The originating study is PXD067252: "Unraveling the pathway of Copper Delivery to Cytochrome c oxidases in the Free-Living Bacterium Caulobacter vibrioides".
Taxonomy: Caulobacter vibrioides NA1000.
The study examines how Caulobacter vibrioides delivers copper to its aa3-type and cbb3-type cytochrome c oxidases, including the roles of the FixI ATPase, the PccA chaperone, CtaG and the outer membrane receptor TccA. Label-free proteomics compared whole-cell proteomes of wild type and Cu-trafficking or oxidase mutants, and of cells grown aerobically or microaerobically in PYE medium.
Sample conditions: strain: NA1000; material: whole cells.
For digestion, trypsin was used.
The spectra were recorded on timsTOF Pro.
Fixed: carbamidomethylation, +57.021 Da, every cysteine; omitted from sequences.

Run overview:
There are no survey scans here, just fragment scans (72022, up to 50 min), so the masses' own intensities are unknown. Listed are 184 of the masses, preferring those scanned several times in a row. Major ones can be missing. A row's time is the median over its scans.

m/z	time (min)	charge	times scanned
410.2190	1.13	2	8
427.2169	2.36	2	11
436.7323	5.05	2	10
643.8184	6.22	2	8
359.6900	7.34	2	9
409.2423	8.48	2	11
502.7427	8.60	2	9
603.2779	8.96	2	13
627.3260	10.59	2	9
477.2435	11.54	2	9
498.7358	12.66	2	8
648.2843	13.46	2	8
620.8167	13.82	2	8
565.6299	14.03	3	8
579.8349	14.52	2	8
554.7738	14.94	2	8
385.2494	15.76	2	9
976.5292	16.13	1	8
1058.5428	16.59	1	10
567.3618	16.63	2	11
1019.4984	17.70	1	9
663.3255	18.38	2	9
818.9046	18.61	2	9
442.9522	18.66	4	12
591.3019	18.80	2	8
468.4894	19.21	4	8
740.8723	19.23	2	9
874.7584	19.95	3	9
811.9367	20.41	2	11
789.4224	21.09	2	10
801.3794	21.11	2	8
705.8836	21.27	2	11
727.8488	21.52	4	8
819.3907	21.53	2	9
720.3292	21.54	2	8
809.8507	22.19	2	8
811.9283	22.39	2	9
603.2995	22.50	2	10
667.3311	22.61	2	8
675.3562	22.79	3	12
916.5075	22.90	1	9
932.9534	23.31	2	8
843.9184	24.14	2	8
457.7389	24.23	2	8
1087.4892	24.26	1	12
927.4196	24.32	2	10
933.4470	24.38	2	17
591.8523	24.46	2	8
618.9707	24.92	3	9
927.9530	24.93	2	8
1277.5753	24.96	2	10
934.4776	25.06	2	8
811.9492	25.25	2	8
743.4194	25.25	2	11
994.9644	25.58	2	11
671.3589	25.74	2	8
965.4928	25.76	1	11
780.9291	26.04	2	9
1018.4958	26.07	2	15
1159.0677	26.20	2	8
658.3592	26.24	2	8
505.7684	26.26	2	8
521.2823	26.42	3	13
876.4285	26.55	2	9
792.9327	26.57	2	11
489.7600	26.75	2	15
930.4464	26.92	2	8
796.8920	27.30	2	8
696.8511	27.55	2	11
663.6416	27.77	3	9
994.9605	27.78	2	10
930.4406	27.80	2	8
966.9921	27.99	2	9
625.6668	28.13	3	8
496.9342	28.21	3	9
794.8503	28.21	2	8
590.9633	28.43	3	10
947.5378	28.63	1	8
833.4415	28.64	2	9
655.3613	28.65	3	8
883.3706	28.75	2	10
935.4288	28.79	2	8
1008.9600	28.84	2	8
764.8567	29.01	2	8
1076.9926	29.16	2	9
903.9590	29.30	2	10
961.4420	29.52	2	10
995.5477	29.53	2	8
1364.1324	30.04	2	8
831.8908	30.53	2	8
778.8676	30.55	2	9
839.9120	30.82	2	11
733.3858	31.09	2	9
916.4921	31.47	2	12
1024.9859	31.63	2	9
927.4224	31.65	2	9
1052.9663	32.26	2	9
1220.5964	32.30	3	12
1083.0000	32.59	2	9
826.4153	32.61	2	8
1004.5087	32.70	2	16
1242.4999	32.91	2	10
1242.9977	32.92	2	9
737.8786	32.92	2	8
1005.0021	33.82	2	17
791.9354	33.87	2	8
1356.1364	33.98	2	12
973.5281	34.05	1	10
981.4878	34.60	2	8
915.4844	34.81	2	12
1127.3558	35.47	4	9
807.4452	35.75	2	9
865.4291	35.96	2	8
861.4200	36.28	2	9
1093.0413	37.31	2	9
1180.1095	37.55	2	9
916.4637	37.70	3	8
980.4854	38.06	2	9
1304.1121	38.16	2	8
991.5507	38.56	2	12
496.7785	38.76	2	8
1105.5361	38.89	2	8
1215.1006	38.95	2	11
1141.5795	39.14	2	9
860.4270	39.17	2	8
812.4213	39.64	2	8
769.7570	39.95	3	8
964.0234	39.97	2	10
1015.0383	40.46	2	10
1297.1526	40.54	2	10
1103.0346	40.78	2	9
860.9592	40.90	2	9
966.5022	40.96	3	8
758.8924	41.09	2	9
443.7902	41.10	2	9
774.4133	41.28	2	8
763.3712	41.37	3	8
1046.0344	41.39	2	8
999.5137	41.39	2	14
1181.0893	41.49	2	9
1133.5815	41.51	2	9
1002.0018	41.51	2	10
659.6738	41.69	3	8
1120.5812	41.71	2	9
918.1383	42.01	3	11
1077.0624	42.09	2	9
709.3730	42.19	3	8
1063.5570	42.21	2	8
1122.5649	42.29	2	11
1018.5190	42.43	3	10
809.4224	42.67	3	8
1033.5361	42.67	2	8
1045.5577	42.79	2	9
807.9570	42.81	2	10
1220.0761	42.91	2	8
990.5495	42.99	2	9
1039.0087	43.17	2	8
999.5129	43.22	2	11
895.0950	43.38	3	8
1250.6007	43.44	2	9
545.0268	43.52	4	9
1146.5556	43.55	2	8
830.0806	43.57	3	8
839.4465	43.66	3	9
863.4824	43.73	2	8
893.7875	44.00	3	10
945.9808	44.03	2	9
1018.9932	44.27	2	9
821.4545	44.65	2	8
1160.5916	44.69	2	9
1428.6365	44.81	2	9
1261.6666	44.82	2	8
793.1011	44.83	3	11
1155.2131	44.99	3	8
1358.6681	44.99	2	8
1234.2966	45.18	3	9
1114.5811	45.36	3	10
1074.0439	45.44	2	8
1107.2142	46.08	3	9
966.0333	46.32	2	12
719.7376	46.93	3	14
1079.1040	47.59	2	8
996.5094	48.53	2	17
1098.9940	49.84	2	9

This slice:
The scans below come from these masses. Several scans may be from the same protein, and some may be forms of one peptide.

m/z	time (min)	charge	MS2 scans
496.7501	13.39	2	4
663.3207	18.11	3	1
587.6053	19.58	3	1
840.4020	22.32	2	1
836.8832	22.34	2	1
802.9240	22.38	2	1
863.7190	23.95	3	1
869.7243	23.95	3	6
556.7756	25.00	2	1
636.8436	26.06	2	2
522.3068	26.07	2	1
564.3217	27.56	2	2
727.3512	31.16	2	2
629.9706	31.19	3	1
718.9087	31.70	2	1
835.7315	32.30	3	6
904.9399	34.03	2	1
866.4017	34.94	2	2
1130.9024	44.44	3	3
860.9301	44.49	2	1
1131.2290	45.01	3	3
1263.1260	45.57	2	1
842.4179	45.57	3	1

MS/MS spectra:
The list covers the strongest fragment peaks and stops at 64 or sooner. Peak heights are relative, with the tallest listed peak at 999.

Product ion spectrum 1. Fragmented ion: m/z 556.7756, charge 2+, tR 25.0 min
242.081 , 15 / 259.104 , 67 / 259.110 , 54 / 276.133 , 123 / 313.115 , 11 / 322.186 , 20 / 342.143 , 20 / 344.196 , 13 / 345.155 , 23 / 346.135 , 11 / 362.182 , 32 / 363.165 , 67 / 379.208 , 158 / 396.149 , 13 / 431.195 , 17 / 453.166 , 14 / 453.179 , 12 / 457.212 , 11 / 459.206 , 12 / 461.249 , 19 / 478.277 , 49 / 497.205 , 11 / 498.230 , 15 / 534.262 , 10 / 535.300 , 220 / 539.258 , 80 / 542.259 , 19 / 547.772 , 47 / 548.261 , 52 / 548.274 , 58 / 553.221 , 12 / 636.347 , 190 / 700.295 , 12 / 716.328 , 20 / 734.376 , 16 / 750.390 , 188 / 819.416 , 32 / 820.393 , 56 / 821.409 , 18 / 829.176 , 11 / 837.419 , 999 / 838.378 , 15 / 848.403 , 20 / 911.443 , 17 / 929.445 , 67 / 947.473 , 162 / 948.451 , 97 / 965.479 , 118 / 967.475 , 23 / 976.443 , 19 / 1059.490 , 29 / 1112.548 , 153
ID: FQSNTGVGFR, probability 0.99
Interpreted peaks:
- y_2, 322.19
- y_3, 379.21
- y_4, 478.28
- y_5, 535.30
- y_6, 636.35
- y_7, 750.39
- y_8, 837.42
- y_9, 965.48
- b_2, 276.13
- b_3, 363.17
- y_3-NH3, 362.18
- y_4-NH3, 461.25
- y_8-H2O, 819.42
- y_8-NH3, 820.39
- y_9-H2O, 947.47
- y_9-NH3, 948.45
- b_2-NH3, 259.11
- b_3-H2O, 345.16
- b_3-NH3, 346.14
- b_7-H2O, 716.33
- prec-H2O++, 547.77
- prec-NH3++, 548.26
- prec, 1112.55
- prec-H2O++ M+1, 548.27

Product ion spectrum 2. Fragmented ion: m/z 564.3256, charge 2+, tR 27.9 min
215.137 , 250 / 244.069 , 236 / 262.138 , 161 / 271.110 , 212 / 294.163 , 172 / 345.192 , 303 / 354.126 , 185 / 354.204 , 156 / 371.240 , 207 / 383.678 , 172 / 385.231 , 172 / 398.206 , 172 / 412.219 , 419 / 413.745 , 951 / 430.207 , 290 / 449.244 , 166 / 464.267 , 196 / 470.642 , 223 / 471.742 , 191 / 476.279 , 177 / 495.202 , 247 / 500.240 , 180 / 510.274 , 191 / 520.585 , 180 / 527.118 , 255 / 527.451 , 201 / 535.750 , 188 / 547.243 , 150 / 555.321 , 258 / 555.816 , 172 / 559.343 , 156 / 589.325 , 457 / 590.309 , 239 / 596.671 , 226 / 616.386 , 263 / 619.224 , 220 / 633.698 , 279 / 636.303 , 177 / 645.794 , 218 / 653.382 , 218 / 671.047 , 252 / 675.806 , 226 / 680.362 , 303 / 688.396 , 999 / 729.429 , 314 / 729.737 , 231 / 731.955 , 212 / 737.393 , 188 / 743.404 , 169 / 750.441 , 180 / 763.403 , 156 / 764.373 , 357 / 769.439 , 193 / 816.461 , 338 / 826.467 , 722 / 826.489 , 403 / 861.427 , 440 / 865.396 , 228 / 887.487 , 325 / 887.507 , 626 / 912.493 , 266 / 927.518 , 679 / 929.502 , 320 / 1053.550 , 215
ID: no peptide assigned

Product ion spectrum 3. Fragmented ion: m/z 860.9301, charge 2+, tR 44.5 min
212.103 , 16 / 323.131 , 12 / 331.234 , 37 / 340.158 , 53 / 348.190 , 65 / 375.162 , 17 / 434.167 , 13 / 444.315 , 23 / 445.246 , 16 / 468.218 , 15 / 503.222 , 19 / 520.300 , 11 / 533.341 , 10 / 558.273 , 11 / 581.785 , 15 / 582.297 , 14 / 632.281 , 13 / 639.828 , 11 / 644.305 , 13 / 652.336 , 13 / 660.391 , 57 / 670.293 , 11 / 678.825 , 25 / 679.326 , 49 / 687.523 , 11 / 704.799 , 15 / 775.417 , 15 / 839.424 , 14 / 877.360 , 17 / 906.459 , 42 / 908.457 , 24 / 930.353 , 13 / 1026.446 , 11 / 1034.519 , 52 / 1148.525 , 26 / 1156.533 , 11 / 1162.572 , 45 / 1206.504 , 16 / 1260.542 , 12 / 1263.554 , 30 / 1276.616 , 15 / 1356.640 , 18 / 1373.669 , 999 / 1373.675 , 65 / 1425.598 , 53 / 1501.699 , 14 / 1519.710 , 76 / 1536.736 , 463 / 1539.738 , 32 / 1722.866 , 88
ID: AIYPNQQMDSELIAK, probability 0.99
Interpreted peaks:
- y_3, 331.23
- y_4, 444.32
- y_6, 660.39
- y_7, 775.42
- y_8, 906.46
- y_9, 1034.52
- y_10, 1162.57
- y_10++, 581.79
- y_11, 1276.62
- y_12, 1373.68
- y_13, 1536.74
- b_3, 348.19
- b_4, 445.25
- y_12-NH3, 1356.64
- y_12-NH3++, 678.83
- y_13-NH3, 1519.71
- PNQ internal, 340.16
- PNQQ internal, 468.22
- YPNQ internal, 503.22

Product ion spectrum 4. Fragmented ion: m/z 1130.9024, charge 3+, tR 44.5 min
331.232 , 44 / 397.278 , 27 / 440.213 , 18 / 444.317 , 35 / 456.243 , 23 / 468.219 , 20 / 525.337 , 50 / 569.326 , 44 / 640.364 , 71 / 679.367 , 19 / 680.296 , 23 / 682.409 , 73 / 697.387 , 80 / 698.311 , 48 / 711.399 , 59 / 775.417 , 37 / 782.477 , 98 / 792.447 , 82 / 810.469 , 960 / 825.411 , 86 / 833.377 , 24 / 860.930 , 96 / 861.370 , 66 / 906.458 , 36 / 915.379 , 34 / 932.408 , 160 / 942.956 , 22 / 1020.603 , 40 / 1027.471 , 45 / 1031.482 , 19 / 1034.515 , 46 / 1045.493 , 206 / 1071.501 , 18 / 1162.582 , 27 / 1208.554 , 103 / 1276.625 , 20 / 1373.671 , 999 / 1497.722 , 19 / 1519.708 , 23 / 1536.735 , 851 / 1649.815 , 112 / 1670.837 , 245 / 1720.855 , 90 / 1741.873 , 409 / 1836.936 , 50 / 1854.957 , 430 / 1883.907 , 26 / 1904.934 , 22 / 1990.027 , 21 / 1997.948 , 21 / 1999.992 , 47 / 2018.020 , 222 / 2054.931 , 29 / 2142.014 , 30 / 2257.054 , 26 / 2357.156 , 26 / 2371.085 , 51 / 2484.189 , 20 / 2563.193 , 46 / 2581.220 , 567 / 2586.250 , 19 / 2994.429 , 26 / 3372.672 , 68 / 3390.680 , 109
Against scan 3, the neutral mass is about 1669.84 Da heavier. Shared peaks include that scan's y_4, y_7, y_8, y_9, y_10, y_11, y_12 and y_13. Shifted by that mass: that scan's b_3 to 2018.02 (b_19 here).
ID: VALLQDGIPLNDSGNYAIYPNQQMDSELIAK, probability 0.99
Interpreted peaks:
- y_3, 331.23
- y_4, 444.32
- y_7, 775.42
- y_8, 906.46
- y_9, 1034.52
- y_10, 1162.58
- y_11, 1276.63
- y_12, 1373.67
- y_13, 1536.74
- y_14, 1649.82
- y_14++, 825.41
- y_15, 1720.86
- y_15++, 860.93
- y_16, 1883.91
- y_17, 1997.95
- y_19, 2142.01
- y_19++, 1071.50
- y_20, 2257.05
- y_21, 2371.09
- y_23, 2581.22
- y_27, 2994.43
- y_27++, 1497.72
- b_4, 397.28
- b_5, 525.34
- b_6, 640.36
- b_7, 697.39
- b_8, 810.47
- b_10, 1020.60
- b_16, 1670.84
- b_17, 1741.87
- b_18, 1854.96
- b_19, 2018.02
- b_22, 2357.16
- y_13-NH3, 1519.71
- y_23-H2O, 2563.19
- b_18-H2O, 1836.94
- b_19-H2O, 1999.99
- a_8, 782.48
- a_19, 1990.03
- prec, 3390.68
- PLND internal, 440.21
- PNQQ internal, 468.22

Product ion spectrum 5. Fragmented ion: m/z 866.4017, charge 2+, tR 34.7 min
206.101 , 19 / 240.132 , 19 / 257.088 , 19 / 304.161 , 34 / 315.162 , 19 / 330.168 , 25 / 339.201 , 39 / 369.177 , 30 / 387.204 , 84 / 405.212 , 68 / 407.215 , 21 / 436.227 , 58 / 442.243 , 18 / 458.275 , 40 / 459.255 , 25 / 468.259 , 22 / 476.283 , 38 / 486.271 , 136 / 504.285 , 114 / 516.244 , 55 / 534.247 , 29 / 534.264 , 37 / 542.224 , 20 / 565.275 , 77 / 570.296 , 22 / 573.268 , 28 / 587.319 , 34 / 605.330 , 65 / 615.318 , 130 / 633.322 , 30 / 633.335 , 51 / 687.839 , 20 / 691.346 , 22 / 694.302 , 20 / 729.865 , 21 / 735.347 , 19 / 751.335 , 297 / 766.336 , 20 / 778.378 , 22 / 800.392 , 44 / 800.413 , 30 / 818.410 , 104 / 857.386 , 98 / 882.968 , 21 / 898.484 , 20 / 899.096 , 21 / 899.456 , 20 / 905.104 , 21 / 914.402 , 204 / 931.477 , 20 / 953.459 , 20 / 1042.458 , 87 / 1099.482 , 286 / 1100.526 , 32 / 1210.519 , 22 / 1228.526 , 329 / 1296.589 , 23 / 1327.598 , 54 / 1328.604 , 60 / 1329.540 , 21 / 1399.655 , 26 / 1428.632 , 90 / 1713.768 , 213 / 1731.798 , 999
ID: FGVTVEGQYGEENFR, probability 0.99
Interpreted peaks:
- y_3, 436.23
- y_4, 565.28
- y_5, 694.30
- y_6, 751.34
- y_7, 914.40
- y_8, 1042.46
- y_9, 1099.48
- y_10, 1228.53
- y_11, 1327.60
- y_12, 1428.63
- b_3, 304.16
- b_4, 405.21
- b_5, 504.29
- b_6, 633.32
- b_8, 818.41
- b_12, 1296.59
- y_10-H2O, 1210.52
- b_4-H2O, 387.20
- b_5-H2O, 486.27
- b_6-H2O, 615.32
- b_8-H2O, 800.39
- a_5, 476.28
- a_6, 605.33
- prec-H2O++, 857.39
- prec, 1731.80
- TVE internal, 330.17
- y_11 M+1, 1328.60

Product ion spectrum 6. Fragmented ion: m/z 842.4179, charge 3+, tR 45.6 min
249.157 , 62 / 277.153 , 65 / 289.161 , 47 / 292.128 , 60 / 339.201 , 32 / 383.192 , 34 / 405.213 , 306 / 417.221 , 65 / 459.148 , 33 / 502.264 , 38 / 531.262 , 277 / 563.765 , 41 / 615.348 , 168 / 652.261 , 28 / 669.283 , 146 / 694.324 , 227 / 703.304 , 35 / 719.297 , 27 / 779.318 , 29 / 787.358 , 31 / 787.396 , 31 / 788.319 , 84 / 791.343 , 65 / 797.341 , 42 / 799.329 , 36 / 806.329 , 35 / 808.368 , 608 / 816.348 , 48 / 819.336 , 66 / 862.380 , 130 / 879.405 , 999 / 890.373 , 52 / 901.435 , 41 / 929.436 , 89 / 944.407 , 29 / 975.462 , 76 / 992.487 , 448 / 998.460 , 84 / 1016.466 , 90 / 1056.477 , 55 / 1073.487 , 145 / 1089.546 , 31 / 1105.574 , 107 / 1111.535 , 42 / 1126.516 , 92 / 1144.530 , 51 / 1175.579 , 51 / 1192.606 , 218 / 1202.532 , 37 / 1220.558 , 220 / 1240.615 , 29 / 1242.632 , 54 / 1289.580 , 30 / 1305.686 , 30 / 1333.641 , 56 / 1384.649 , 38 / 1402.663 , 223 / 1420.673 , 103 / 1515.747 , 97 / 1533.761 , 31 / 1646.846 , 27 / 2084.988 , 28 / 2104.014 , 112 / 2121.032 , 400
ID: IYQPIGDNGDFISLIANYNQNR, probability 0.98
Interpreted peaks:
- y_2, 289.16
- y_3, 417.22
- y_4, 531.26
- y_5, 694.32
- y_6, 808.37
- y_7, 879.41
- y_8, 992.49
- y_9, 1105.57
- y_10, 1192.61
- y_11, 1305.69
- y_19, 2121.03
- b_2, 277.15
- b_3, 405.21
- b_4, 502.26
- b_5, 615.35
- b_7, 787.40
- b_8, 901.44
- b_10, 1073.49
- b_11, 1220.56
- b_12, 1333.64
- b_13, 1420.67
- b_14, 1533.76
- b_15, 1646.85
- y_6-NH3, 791.34
- y_7-NH3, 862.38
- y_8-NH3, 975.46
- y_10-NH3, 1175.58
- y_19-NH3, 2104.01
- b_13-H2O, 1402.66
- b_14-H2O, 1515.75
- a_2, 249.16
- YQ internal, 292.13
- QPI internal, 339.20
- PIGD internal, 383.19

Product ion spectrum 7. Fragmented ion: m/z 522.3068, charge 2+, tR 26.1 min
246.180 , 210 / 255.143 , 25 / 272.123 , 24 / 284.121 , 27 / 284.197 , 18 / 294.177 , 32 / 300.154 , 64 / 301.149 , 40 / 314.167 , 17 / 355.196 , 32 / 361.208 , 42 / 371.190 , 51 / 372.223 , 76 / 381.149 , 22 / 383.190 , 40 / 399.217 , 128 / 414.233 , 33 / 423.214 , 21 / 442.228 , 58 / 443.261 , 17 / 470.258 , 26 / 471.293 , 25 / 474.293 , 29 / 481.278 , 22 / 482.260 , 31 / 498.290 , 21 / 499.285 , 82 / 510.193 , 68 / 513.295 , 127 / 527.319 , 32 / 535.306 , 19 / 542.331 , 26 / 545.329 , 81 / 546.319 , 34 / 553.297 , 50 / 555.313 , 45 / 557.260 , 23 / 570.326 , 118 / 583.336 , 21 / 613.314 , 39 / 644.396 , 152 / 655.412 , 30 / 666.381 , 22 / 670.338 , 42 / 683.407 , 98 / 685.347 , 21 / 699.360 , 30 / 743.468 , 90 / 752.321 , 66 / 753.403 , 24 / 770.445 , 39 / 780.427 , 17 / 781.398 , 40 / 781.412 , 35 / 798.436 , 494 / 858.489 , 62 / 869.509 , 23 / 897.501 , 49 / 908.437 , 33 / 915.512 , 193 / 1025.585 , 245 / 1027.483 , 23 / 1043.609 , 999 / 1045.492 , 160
ID: KGDVVALDVK, probability 0.99
Interpreted peaks:
- y_2, 246.18
- y_3, 361.21
- y_4, 474.29
- y_5, 545.33
- y_6, 644.40
- y_7, 743.47
- y_8, 858.49
- y_9, 915.51
- b_3, 301.15
- b_5, 499.29
- b_6, 570.33
- b_7, 683.41
- b_8, 798.44
- b_9, 897.50
- y_5-H2O, 527.32
- b_3-NH3, 284.12
- b_4-NH3, 383.19
- b_5-H2O, 481.28
- b_5-NH3, 482.26
- b_6-NH3, 553.30
- b_7-NH3, 666.38
- b_8-H2O, 780.43
- b_8-NH3, 781.41
- a_5, 471.29
- a_6, 542.33
- a_7, 655.41
- a_9, 869.51
- prec-H2O++, 513.30
- prec, 1043.61
- GDV internal, 272.12
- VAL internal, 284.20
- ALD internal, 300.15
- GDVV internal, 371.19

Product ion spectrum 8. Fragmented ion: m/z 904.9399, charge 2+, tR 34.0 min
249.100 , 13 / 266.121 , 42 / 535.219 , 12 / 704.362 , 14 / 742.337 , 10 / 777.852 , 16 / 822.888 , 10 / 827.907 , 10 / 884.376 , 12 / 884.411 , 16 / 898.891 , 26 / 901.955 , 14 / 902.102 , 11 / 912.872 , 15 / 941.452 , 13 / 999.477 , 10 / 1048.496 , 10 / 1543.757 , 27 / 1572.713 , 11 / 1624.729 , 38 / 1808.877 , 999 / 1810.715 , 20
ID: HQPGDILTNEIEASER, probability 0.90
Interpreted peaks:
- y_6, 704.36
- y_9, 1048.50
- y_14, 1543.76
- b_2, 266.12
- b_5, 535.22
- y_15-NH3++, 827.91
- b_2-NH3, 249.10
- prec, 1808.88

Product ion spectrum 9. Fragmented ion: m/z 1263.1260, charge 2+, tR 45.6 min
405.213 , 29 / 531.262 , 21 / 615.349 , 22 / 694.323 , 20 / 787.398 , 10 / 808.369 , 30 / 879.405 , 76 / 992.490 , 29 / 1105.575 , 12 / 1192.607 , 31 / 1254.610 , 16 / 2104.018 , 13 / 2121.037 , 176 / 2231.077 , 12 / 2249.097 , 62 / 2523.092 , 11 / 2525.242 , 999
Same neutral mass as scan 6, in a different charge state and at about the same time. Recurring here: that scan's y_4, y_5, y_6, y_7, y_8, y_9, y_10 and y_19.
ID: IYQPIGDNGDFISLIANYNQNR, probability 0.99
Interpreted peaks:
- y_4, 531.26
- y_5, 694.32
- y_6, 808.37
- y_7, 879.41
- y_8, 992.49
- y_9, 1105.58
- y_10, 1192.61
- y_19, 2121.04
- y_20, 2249.10
- b_3, 405.21
- b_5, 615.35
- b_7, 787.40
- y_19-NH3, 2104.02
- y_20-H2O, 2231.08
- prec-NH3++, 1254.61
- prec, 2525.24

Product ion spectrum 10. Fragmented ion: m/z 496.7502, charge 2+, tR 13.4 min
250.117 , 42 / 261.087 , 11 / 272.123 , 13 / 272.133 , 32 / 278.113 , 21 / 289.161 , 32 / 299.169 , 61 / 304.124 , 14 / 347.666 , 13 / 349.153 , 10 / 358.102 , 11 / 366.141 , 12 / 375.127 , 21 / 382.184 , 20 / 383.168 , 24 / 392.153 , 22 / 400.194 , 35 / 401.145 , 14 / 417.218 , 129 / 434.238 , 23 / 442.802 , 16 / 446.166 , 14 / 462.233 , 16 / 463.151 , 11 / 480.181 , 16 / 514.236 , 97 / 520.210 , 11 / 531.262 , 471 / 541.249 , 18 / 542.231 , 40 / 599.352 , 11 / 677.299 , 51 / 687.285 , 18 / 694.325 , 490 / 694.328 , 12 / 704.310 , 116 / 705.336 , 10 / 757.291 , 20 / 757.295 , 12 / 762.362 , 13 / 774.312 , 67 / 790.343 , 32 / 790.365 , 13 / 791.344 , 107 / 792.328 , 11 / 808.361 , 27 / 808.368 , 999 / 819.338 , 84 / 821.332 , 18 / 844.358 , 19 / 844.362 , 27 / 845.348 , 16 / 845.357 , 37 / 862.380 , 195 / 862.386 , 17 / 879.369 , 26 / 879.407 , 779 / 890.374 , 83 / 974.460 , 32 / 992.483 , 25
Against scan 6, this peptide measures about 1532.75 Da lighter. Shared peaks include scan 6's y_2, y_3, y_4, y_5, y_6 and y_7.
ID: IANYNQNR, probability 0.99
Interpreted peaks:
- y_2, 289.16
- y_3, 417.22
- y_4, 531.26
- y_5, 694.33
- y_5++, 347.67
- y_6, 808.37
- y_7, 879.41
- b_3, 299.17
- b_4, 462.23
- y_2-NH3, 272.13
- y_3-NH3, 400.19
- y_4-NH3, 514.24
- y_5-NH3, 677.30
- y_6-NH3, 791.34
- y_7-NH3, 862.38
- a_4, 434.24
- prec, 992.48
- NY-CO internal, 250.12
- NY internal, 278.11
- NYN internal, 392.15
- NYNQ internal, 520.21

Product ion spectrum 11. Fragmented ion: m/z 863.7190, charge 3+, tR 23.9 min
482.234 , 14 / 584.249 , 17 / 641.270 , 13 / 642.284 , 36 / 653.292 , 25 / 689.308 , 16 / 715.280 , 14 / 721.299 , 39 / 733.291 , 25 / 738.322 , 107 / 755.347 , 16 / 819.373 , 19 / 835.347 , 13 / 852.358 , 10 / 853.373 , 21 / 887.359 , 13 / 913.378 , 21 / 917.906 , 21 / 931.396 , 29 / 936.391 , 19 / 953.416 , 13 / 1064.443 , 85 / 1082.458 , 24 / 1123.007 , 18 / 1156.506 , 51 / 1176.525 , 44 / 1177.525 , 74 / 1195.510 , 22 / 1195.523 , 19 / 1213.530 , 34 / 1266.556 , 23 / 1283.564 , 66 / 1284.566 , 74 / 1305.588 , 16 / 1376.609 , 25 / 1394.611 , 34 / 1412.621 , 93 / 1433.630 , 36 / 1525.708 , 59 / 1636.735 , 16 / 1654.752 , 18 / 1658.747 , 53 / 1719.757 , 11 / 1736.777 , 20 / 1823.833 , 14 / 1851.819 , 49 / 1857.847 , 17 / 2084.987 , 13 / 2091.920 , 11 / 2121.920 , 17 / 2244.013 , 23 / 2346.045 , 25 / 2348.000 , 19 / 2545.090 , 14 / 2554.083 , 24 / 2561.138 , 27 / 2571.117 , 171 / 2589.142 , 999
ID: EDTCARPTPGAGAQIE[Dehydrated]TNPGNCYK, probability 0.80; or something else, probability 0.20
Interpreted peaks:
- y_4, 584.25
- y_5, 641.27
- y_6, 738.32
- y_7, 852.36
- y_8, 953.42
- y_9, 1064.44
- y_10, 1177.53
- y_11, 1305.59
- y_11++, 653.29
- y_12, 1376.61
- y_13, 1433.63
- y_16, 1658.75
- y_21, 2244.01
- b_6, 733.29
- b_8, 931.40
- b_11, 1156.51
- b_12, 1213.53
- b_13, 1284.57
- b_14, 1412.62
- b_15, 1525.71
- b_16, 1636.74
- b_18, 1851.82
- y_6-NH3, 721.30
- y_7-NH3, 835.35
- y_8-NH3, 936.39
- b_6-H2O, 715.28
- b_8-H2O, 913.38
- b_12-H2O, 1195.51
- b_13-H2O, 1266.56
- b_14-H2O, 1394.61
- b_17-H2O, 1719.76
- b_18-NH3++, 917.91
- a_18, 1823.83
- prec, 2589.14
- PGAGAQ internal, 482.23

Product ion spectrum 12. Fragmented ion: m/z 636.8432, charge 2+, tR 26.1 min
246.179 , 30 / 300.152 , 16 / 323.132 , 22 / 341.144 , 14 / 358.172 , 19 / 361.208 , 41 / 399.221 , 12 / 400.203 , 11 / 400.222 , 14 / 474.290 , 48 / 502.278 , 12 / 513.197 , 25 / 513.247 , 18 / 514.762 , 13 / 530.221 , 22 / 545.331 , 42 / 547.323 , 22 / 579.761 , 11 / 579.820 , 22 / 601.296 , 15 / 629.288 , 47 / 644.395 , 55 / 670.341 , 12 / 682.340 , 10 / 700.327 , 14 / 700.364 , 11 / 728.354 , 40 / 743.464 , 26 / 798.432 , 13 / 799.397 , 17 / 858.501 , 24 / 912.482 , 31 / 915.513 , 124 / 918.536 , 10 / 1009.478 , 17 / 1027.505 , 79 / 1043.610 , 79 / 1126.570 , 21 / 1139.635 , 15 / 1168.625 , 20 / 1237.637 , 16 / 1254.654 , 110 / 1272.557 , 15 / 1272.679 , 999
Relative to scan 7, the neutral mass is about 229.07 Da heavier. Shared peaks include scan 7's y_2, y_3, y_4, y_5, y_6, y_7, y_8 and y_9. Shifted by that mass: scan 7's b_3 to 530.22 (b_5 here), b_5 to 728.35 (b_7 here), b_6 to 799.40 (b_8 here), b_7 to 912.48 (b_9 here), b_8 to 1027.51 (b_10 here).
ID: NDKGDVVALDVK, probability 0.99
Interpreted peaks:
- y_2, 246.18
- y_3, 361.21
- y_4, 474.29
- y_5, 545.33
- y_6, 644.40
- y_7, 743.46
- y_8, 858.50
- y_9, 915.51
- y_10, 1043.61
- y_11++, 579.82
- b_3, 358.17
- b_5, 530.22
- b_6, 629.29
- b_7, 728.35
- b_8, 799.40
- b_8++, 400.20
- b_9, 912.48
- b_10, 1027.51
- b_11, 1126.57
- b_3-NH3, 341.14
- b_5-NH3, 513.20
- b_10-H2O, 1009.48
- a_6, 601.30
- a_7, 700.36
- prec, 1272.68
- VALD internal, 399.22

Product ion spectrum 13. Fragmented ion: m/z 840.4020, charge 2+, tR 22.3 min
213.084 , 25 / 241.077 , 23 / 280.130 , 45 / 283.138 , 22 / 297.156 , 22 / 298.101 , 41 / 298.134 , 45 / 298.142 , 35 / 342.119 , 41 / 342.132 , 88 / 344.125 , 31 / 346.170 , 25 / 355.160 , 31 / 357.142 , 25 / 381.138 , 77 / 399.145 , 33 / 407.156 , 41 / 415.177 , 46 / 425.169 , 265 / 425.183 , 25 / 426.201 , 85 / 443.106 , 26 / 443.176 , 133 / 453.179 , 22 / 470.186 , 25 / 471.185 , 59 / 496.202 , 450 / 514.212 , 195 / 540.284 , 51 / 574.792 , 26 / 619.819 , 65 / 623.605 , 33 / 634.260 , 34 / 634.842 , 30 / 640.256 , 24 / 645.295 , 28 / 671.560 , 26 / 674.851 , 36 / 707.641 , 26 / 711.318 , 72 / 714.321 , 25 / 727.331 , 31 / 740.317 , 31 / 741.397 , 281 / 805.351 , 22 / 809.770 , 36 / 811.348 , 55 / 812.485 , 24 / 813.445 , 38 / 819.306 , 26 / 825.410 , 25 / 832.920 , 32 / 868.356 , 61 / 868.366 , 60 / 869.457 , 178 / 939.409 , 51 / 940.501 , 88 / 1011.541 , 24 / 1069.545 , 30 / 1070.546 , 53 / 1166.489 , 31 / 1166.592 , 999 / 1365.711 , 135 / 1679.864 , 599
ID: no peptide assigned

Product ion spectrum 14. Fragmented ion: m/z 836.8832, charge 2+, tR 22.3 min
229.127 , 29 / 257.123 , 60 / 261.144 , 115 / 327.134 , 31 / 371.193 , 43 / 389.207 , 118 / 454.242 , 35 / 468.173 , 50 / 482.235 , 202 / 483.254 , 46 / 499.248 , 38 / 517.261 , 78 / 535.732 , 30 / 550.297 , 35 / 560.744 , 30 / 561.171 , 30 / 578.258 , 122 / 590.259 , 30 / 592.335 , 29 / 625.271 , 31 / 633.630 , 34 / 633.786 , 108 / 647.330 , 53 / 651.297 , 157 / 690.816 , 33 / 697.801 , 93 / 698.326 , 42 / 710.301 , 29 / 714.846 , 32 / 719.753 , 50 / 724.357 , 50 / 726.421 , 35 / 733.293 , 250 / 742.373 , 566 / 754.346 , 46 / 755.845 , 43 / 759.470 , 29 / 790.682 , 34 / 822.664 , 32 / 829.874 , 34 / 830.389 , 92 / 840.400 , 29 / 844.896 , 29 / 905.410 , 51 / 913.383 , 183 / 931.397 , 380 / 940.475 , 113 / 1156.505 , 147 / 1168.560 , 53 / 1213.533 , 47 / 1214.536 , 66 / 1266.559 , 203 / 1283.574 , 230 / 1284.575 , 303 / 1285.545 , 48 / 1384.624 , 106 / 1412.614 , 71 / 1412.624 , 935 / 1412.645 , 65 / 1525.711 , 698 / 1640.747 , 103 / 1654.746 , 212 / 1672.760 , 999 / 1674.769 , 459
ID: EDTCARPTPGAGAQIE, probability 0.99
Interpreted peaks:
- y_2, 261.14
- y_3, 389.21
- y_5, 517.26
- y_8, 742.37
- y_10, 940.48
- y_14++, 714.85
- b_6, 733.29
- b_8, 931.40
- b_11, 1156.51
- b_12, 1213.53
- b_13, 1284.58
- b_14, 1412.62
- b_15, 1525.71
- y_3-H2O, 371.19
- y_5-H2O, 499.25
- y_8-H2O, 724.36
- b_8-H2O, 913.38
- b_13-H2O, 1266.56
- b_13-H2O++, 633.79
- b_14-H2O++, 697.80
- b_15-H2O++, 754.35
- a_14, 1384.62
- prec, 1672.76
- GAQ internal, 257.12
- PGAGAQ internal, 482.24
- b_12 M+1, 1214.54

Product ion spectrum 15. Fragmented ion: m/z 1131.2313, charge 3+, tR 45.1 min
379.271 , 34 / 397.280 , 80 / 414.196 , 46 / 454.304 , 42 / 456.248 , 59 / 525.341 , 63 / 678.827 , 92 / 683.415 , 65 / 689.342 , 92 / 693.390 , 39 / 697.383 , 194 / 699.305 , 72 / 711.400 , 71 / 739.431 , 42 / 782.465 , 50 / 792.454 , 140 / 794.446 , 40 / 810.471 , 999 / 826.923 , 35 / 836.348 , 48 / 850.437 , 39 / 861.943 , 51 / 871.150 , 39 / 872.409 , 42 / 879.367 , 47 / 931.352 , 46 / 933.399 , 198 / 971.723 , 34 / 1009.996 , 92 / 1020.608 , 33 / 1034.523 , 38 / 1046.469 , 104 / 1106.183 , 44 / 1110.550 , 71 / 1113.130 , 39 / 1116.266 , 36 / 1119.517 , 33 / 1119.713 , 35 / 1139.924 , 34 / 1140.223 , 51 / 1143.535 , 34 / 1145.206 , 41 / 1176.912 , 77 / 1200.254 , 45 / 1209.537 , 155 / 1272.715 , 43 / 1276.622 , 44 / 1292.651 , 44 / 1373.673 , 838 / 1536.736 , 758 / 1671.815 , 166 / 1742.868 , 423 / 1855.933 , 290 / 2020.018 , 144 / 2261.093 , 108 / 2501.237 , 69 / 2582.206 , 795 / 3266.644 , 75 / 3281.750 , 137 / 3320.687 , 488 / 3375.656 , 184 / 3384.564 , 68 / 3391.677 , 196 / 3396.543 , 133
ID: VALLQDGIPLN[Deamidated]DSGNYAIYPNQQMDSELIAK, probability 0.45; or VALLQDGIPLNDSGN[Deamidated]YAIYPNQQMDSELIAK, probability 0.40; or something else, probability 0.15
Interpreted peaks, assuming the first:
- y_9, 1034.52
- y_11, 1276.62
- y_12, 1373.67
- y_13, 1536.74
- y_23, 2582.21
- b_4, 397.28
- b_5, 525.34
- b_7, 697.38
- b_8, 810.47
- b_10, 1020.61
- b_16, 1671.82
- b_17, 1742.87
- b_18, 1855.93
- y_12-NH3++, 678.83
- b_4-H2O, 379.27
- b_8-H2O, 792.45
- prec, 3391.68
- LQDG internal, 414.20

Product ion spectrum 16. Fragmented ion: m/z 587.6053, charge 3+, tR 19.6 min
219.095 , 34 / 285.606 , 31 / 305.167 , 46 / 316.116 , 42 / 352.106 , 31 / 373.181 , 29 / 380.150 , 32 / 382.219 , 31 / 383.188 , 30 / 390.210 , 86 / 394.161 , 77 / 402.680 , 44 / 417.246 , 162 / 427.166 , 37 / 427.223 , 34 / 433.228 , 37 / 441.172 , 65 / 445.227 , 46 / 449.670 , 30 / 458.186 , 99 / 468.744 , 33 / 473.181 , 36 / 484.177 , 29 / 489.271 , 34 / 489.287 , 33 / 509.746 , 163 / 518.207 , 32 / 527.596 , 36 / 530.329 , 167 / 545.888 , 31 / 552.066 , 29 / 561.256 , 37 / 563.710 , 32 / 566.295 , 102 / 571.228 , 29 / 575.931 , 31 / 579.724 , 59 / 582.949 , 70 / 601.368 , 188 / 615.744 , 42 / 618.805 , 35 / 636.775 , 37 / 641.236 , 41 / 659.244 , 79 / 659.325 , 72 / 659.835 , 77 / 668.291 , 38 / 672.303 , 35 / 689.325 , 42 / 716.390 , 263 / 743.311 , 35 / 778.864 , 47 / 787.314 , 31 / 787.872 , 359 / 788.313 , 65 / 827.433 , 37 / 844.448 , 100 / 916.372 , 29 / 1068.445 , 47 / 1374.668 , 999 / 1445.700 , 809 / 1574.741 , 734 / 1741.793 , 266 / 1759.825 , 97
ID: GEEAGGEIEREDVASGR, probability 0.99
Interpreted peaks:
- y_4, 390.21
- y_5, 489.27
- y_8++, 445.23
- y_9++, 509.75
- y_10++, 566.30
- y_12++, 659.33
- y_13, 1374.67
- y_14, 1445.70
- y_15, 1574.74
- y_15++, 787.87
- b_3, 316.12
- b_8, 743.31
- b_12++, 636.78
- y_4-NH3, 373.18
- y_15-H2O++, 778.86

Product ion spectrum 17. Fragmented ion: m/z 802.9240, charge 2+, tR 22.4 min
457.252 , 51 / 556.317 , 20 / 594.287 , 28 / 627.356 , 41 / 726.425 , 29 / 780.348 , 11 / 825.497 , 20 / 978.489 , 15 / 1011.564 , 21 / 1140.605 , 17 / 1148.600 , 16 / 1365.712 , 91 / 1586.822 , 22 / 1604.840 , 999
ID: [Glu->pyro-Glu]-EKPQEGEVVAVGPGAR, probability 0.70; or something else, probability 0.30
Interpreted peaks:
- y_5, 457.25
- y_6, 556.32
- y_7, 627.36
- y_8, 726.43
- y_9, 825.50
- y_11, 1011.56
- y_12, 1140.61
- y_14, 1365.71
- b_5, 594.29
- b_7, 780.35
- b_9, 978.49
- b_11, 1148.60
- prec, 1604.84

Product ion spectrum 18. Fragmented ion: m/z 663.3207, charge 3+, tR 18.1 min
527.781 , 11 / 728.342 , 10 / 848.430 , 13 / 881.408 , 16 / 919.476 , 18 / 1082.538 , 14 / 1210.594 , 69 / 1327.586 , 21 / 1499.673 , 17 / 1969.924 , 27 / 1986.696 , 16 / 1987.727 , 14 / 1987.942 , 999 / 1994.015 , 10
ID: ARGEEAGGEIEREDVASGR, probability 0.60; or something else, probability 0.40
Interpreted peaks:
- b_8, 728.34
- b_14, 1499.67
- prec, 1987.94

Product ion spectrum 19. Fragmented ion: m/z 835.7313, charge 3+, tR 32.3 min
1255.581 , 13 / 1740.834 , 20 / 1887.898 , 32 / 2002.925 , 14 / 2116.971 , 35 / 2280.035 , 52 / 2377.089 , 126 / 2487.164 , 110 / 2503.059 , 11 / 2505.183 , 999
ID: KPYNDFGVTVEGQYGEENFRR, probability 0.90
Interpreted peaks:
- y_10, 1255.58
- y_15, 1740.83
- y_16, 1887.90
- y_17, 2002.93
- y_18, 2116.97
- y_19, 2280.04
- y_20, 2377.09
- prec, 2505.18

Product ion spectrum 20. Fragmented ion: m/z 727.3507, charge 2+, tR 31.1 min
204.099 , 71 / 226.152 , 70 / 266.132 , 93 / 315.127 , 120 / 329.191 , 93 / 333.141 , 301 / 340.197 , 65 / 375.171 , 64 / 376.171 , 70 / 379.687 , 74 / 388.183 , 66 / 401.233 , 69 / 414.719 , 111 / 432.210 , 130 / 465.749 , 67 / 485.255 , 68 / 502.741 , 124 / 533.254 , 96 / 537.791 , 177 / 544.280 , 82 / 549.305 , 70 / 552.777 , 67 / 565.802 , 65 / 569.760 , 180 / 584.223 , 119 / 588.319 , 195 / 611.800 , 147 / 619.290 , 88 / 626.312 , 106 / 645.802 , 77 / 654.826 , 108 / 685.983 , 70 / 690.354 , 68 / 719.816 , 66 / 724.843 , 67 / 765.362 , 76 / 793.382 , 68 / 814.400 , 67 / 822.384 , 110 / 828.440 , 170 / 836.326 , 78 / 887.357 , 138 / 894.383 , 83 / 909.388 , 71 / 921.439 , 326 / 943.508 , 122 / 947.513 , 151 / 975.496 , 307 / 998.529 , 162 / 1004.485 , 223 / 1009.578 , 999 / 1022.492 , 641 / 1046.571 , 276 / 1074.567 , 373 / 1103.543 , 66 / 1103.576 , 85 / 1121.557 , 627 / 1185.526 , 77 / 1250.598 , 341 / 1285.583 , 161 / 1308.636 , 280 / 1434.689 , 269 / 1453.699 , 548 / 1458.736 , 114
ID: KPYNDFGVTVEGQ, probability 0.99
Interpreted peaks:
- y_2, 204.10
- y_3, 333.14
- y_4, 432.21
- y_5, 533.25
- b_2, 226.15
- b_6, 765.36
- b_7, 822.38
- b_8, 921.44
- b_9, 1022.49
- b_10, 1121.56
- b_11, 1250.60
- y_3-H2O, 315.13
- b_4-H2O, 485.26
- b_9-H2O, 1004.49
- b_9-H2O++, 502.74
- b_10-H2O, 1103.54
- b_10-NH3++, 552.78
- b_12-NH3++, 645.80
- prec, 1453.70

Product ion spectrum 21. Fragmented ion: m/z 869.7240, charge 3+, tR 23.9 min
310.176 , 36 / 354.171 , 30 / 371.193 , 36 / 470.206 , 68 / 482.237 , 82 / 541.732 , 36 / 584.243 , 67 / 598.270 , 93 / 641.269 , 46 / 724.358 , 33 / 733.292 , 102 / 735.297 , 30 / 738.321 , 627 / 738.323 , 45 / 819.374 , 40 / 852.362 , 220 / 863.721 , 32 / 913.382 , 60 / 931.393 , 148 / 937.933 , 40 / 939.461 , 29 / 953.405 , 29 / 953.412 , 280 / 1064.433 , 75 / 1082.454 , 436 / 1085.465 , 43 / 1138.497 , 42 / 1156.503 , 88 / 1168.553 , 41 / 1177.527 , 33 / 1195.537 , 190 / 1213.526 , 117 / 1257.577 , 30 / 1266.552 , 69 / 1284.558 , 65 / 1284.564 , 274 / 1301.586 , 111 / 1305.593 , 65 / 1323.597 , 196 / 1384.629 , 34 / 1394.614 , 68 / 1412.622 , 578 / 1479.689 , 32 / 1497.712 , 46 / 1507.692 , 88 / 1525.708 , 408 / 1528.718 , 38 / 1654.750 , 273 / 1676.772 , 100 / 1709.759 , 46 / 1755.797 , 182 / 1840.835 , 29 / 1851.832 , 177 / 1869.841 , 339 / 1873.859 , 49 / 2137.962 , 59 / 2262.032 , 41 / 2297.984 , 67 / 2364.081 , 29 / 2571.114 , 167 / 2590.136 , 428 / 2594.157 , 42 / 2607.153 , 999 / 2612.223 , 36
Against scan 14, the neutral mass is about 934.40 Da heavier. Shared peaks include that scan's b_6, b_8, b_11, b_12, b_13, b_14 and b_15. Shifted by that mass: scan 14's y_2 to 1195.54 (y_10 here), y_3 to 1323.60 (y_11 here), y_8 to 1676.77 (y_16 here).
ID: EDTCARPTPGAGAQIETNPGNCYK, probability 0.99
Interpreted peaks:
- y_2, 310.18
- y_3, 470.21
- y_4, 584.24
- y_5, 641.27
- y_6, 738.32
- y_7, 852.36
- y_8, 953.41
- y_9, 1082.45
- y_9++, 541.73
- y_10, 1195.54
- y_10++, 598.27
- y_11, 1323.60
- y_16, 1676.77
- y_18++, 937.93
- y_21, 2262.03
- b_6, 733.29
- b_8, 931.39
- b_10, 1085.47
- b_11, 1156.50
- b_12, 1213.53
- b_13, 1284.56
- b_14, 1412.62
- b_15, 1525.71
- b_16, 1654.75
- b_17, 1755.80
- b_18, 1869.84
- b_21, 2137.96
- b_22, 2297.98
- y_9-H2O, 1064.43
- y_10-H2O, 1177.53
- y_11-H2O, 1305.59
- b_8-H2O, 913.38
- b_11-H2O, 1138.50
- b_13-H2O, 1266.55
- b_15-H2O, 1507.69
- b_18-H2O, 1851.83
- a_14, 1384.63
- a_15, 1497.71
- prec-H2O+++, 863.72
- prec, 2607.15
- QIE internal, 371.19
- PGAGAQ internal, 482.24

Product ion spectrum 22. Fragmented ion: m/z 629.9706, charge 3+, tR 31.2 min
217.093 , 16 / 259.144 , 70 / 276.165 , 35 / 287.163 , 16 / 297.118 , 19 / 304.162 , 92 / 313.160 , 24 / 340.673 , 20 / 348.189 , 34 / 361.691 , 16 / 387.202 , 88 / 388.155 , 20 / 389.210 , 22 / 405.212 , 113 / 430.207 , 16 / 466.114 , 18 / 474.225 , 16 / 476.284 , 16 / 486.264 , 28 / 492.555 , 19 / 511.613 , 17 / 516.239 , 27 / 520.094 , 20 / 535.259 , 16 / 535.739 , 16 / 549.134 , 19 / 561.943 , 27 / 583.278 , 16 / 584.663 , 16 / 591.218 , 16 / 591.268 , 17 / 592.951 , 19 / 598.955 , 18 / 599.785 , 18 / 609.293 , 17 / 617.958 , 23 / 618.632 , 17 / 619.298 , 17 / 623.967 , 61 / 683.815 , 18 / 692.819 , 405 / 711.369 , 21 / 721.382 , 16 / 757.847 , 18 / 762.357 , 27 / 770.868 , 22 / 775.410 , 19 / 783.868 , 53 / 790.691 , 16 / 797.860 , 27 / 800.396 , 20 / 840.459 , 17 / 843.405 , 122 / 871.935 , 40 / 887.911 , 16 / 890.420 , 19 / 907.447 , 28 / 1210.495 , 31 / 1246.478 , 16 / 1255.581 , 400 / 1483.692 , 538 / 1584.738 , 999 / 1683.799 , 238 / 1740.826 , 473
Compared with scan 5, this peptide measures about 156.10 Da heavier. Recurring here: that scan's b_3 and b_4. Moved by the same mass: that scan's y_4 to 721.38 (y_5 here), y_6 to 907.45 (y_7 here), y_9 to 1255.58 (y_10 here), y_11 to 1483.69 (y_12 here), y_12 to 1584.74 (y_13 here).
ID: FGVTVEGQYGEENFRR, probability 0.99
Interpreted peaks:
- y_5, 721.38
- y_7, 907.45
- y_9++, 599.79
- y_10, 1255.58
- y_11++, 692.82
- y_12, 1483.69
- y_13, 1584.74
- y_14, 1683.80
- y_14+++, 561.94
- y_15, 1740.83
- b_3, 304.16
- b_4, 405.21
- y_7-NH3, 890.42
- y_9-NH3++, 591.27
- y_10-H2O++, 619.30
- y_11-H2O++, 683.82
- y_13-H2O++, 783.87
- b_4-H2O, 387.20
- b_5-H2O, 486.26
- b_8-H2O, 800.40
- a_3, 276.17
- prec-H2O+++, 623.97

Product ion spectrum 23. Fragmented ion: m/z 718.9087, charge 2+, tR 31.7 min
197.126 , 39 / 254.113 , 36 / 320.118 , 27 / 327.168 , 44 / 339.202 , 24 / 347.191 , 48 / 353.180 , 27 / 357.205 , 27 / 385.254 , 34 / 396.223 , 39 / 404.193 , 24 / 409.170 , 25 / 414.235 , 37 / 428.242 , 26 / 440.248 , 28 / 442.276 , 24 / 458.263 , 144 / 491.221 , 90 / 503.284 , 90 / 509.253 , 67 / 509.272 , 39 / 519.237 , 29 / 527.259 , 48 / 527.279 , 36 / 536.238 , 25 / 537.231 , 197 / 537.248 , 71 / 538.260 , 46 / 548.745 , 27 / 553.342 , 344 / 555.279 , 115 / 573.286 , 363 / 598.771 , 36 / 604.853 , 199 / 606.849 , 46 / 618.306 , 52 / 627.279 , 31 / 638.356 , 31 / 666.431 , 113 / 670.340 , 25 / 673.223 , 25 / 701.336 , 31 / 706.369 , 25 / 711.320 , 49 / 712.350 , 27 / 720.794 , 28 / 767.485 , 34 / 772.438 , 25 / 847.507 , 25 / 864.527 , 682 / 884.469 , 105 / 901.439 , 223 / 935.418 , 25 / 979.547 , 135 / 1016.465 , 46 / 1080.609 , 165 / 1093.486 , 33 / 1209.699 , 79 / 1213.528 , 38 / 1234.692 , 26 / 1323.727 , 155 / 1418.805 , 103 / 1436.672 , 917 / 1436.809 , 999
ID: LDKTDPTLPAPLR, probability 0.99
Interpreted peaks:
- y_3, 385.25
- y_5, 553.34
- y_6, 666.43
- y_7, 767.49
- y_8, 864.53
- y_9, 979.55
- y_10, 1080.61
- y_11++, 604.85
- y_12, 1323.73
- b_4, 458.26
- b_5, 573.29
- b_6, 670.34
- b_8, 884.47
- y_8-NH3, 847.51
- b_3-H2O, 339.20
- b_4-H2O, 440.25
- b_5-H2O, 555.28
- prec, 1436.81

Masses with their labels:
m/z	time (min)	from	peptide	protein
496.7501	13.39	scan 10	IANYNQNR	TonB-dependent receptor (A0A0H3C4Q2)
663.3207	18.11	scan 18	ARGEEAGGEIEREDVASGR (uncertain)	GntR-family transcriptional regulator (A0A0H3C875), if the peptide is right
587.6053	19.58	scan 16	GEEAGGEIEREDVASGR	GntR-family transcriptional regulator (A0A0H3C875)
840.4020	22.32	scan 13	unknown	-
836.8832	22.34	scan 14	EDTCARPTPGAGAQIE	TonB-dependent receptor (A0A0H3C4Q2)
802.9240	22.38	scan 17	[Glu->pyro-Glu]-EKPQEGEVVAVGPGAR (uncertain)	groES, if the peptide is right
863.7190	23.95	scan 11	EDTCARPTPGAGAQIE[Dehydrated]TNPGNCYK (uncertain)	TonB-dependent receptor (A0A0H3C4Q2), if the peptide is right
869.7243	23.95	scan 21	EDTCARPTPGAGAQIETNPGNCYK	TonB-dependent receptor (A0A0H3C4Q2)
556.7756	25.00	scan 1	FQSNTGVGFR	TonB-dependent receptor (A0A0H3C4Q2)
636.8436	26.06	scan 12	NDKGDVVALDVK	groES
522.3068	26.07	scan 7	KGDVVALDVK	groES
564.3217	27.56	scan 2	unknown	-
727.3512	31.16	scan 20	KPYNDFGVTVEGQ	TonB-dependent receptor (A0A0H3C4Q2)
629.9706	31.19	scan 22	FGVTVEGQYGEENFRR	TonB-dependent receptor (A0A0H3C4Q2)
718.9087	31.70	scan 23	LDKTDPTLPAPLR	chrR
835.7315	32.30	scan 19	KPYNDFGVTVEGQYGEENFRR	TonB-dependent receptor (A0A0H3C4Q2)
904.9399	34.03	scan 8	HQPGDILTNEIEASER	GntR-family transcriptional regulator (A0A0H3C875)
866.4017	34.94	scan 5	FGVTVEGQYGEENFR	TonB-dependent receptor (A0A0H3C4Q2)
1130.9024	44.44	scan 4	VALLQDGIPLNDSGNYAIYPNQQMDSELIAK	TonB-dependent receptor (A0A0H3C4Q2)
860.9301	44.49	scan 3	AIYPNQQMDSELIAK	TonB-dependent receptor (A0A0H3C4Q2)
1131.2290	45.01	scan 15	VALLQDGIPLN[Deamidated]DSGNYAIYPNQQMDSELIAK (site uncertain)	TonB-dependent receptor (A0A0H3C4Q2)
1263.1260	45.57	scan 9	IYQPIGDNGDFISLIANYNQNR	TonB-dependent receptor (A0A0H3C4Q2)
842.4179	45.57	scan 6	IYQPIGDNGDFISLIANYNQNR	TonB-dependent receptor (A0A0H3C4Q2)

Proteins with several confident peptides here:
- Scans 1, 3, 4, 5, 6, 9, 10, 14, 15, 19, 20, 21 and 22: 11 peptides of TonB-dependent receptor (CCNA_00210, A0A0H3C4Q2). These scans cover residues 111-141, 169-189, 233-254 and 266-299 of its 803 residues. Scan 11 may belong here too.
- Scans 7 and 12: 2 peptides of Co-chaperonin GroES (groES, B8H164). These scans cover residues 49-60 of its 96 residues. Scan 17 may belong here too.
- Scans 8 and 16: 2 peptides of GntR-family transcriptional regulator (CCNA_01487, A0A0H3C875). These scans cover residues 6-22 and 40-55 of its 248 residues. Scan 18 may belong here too.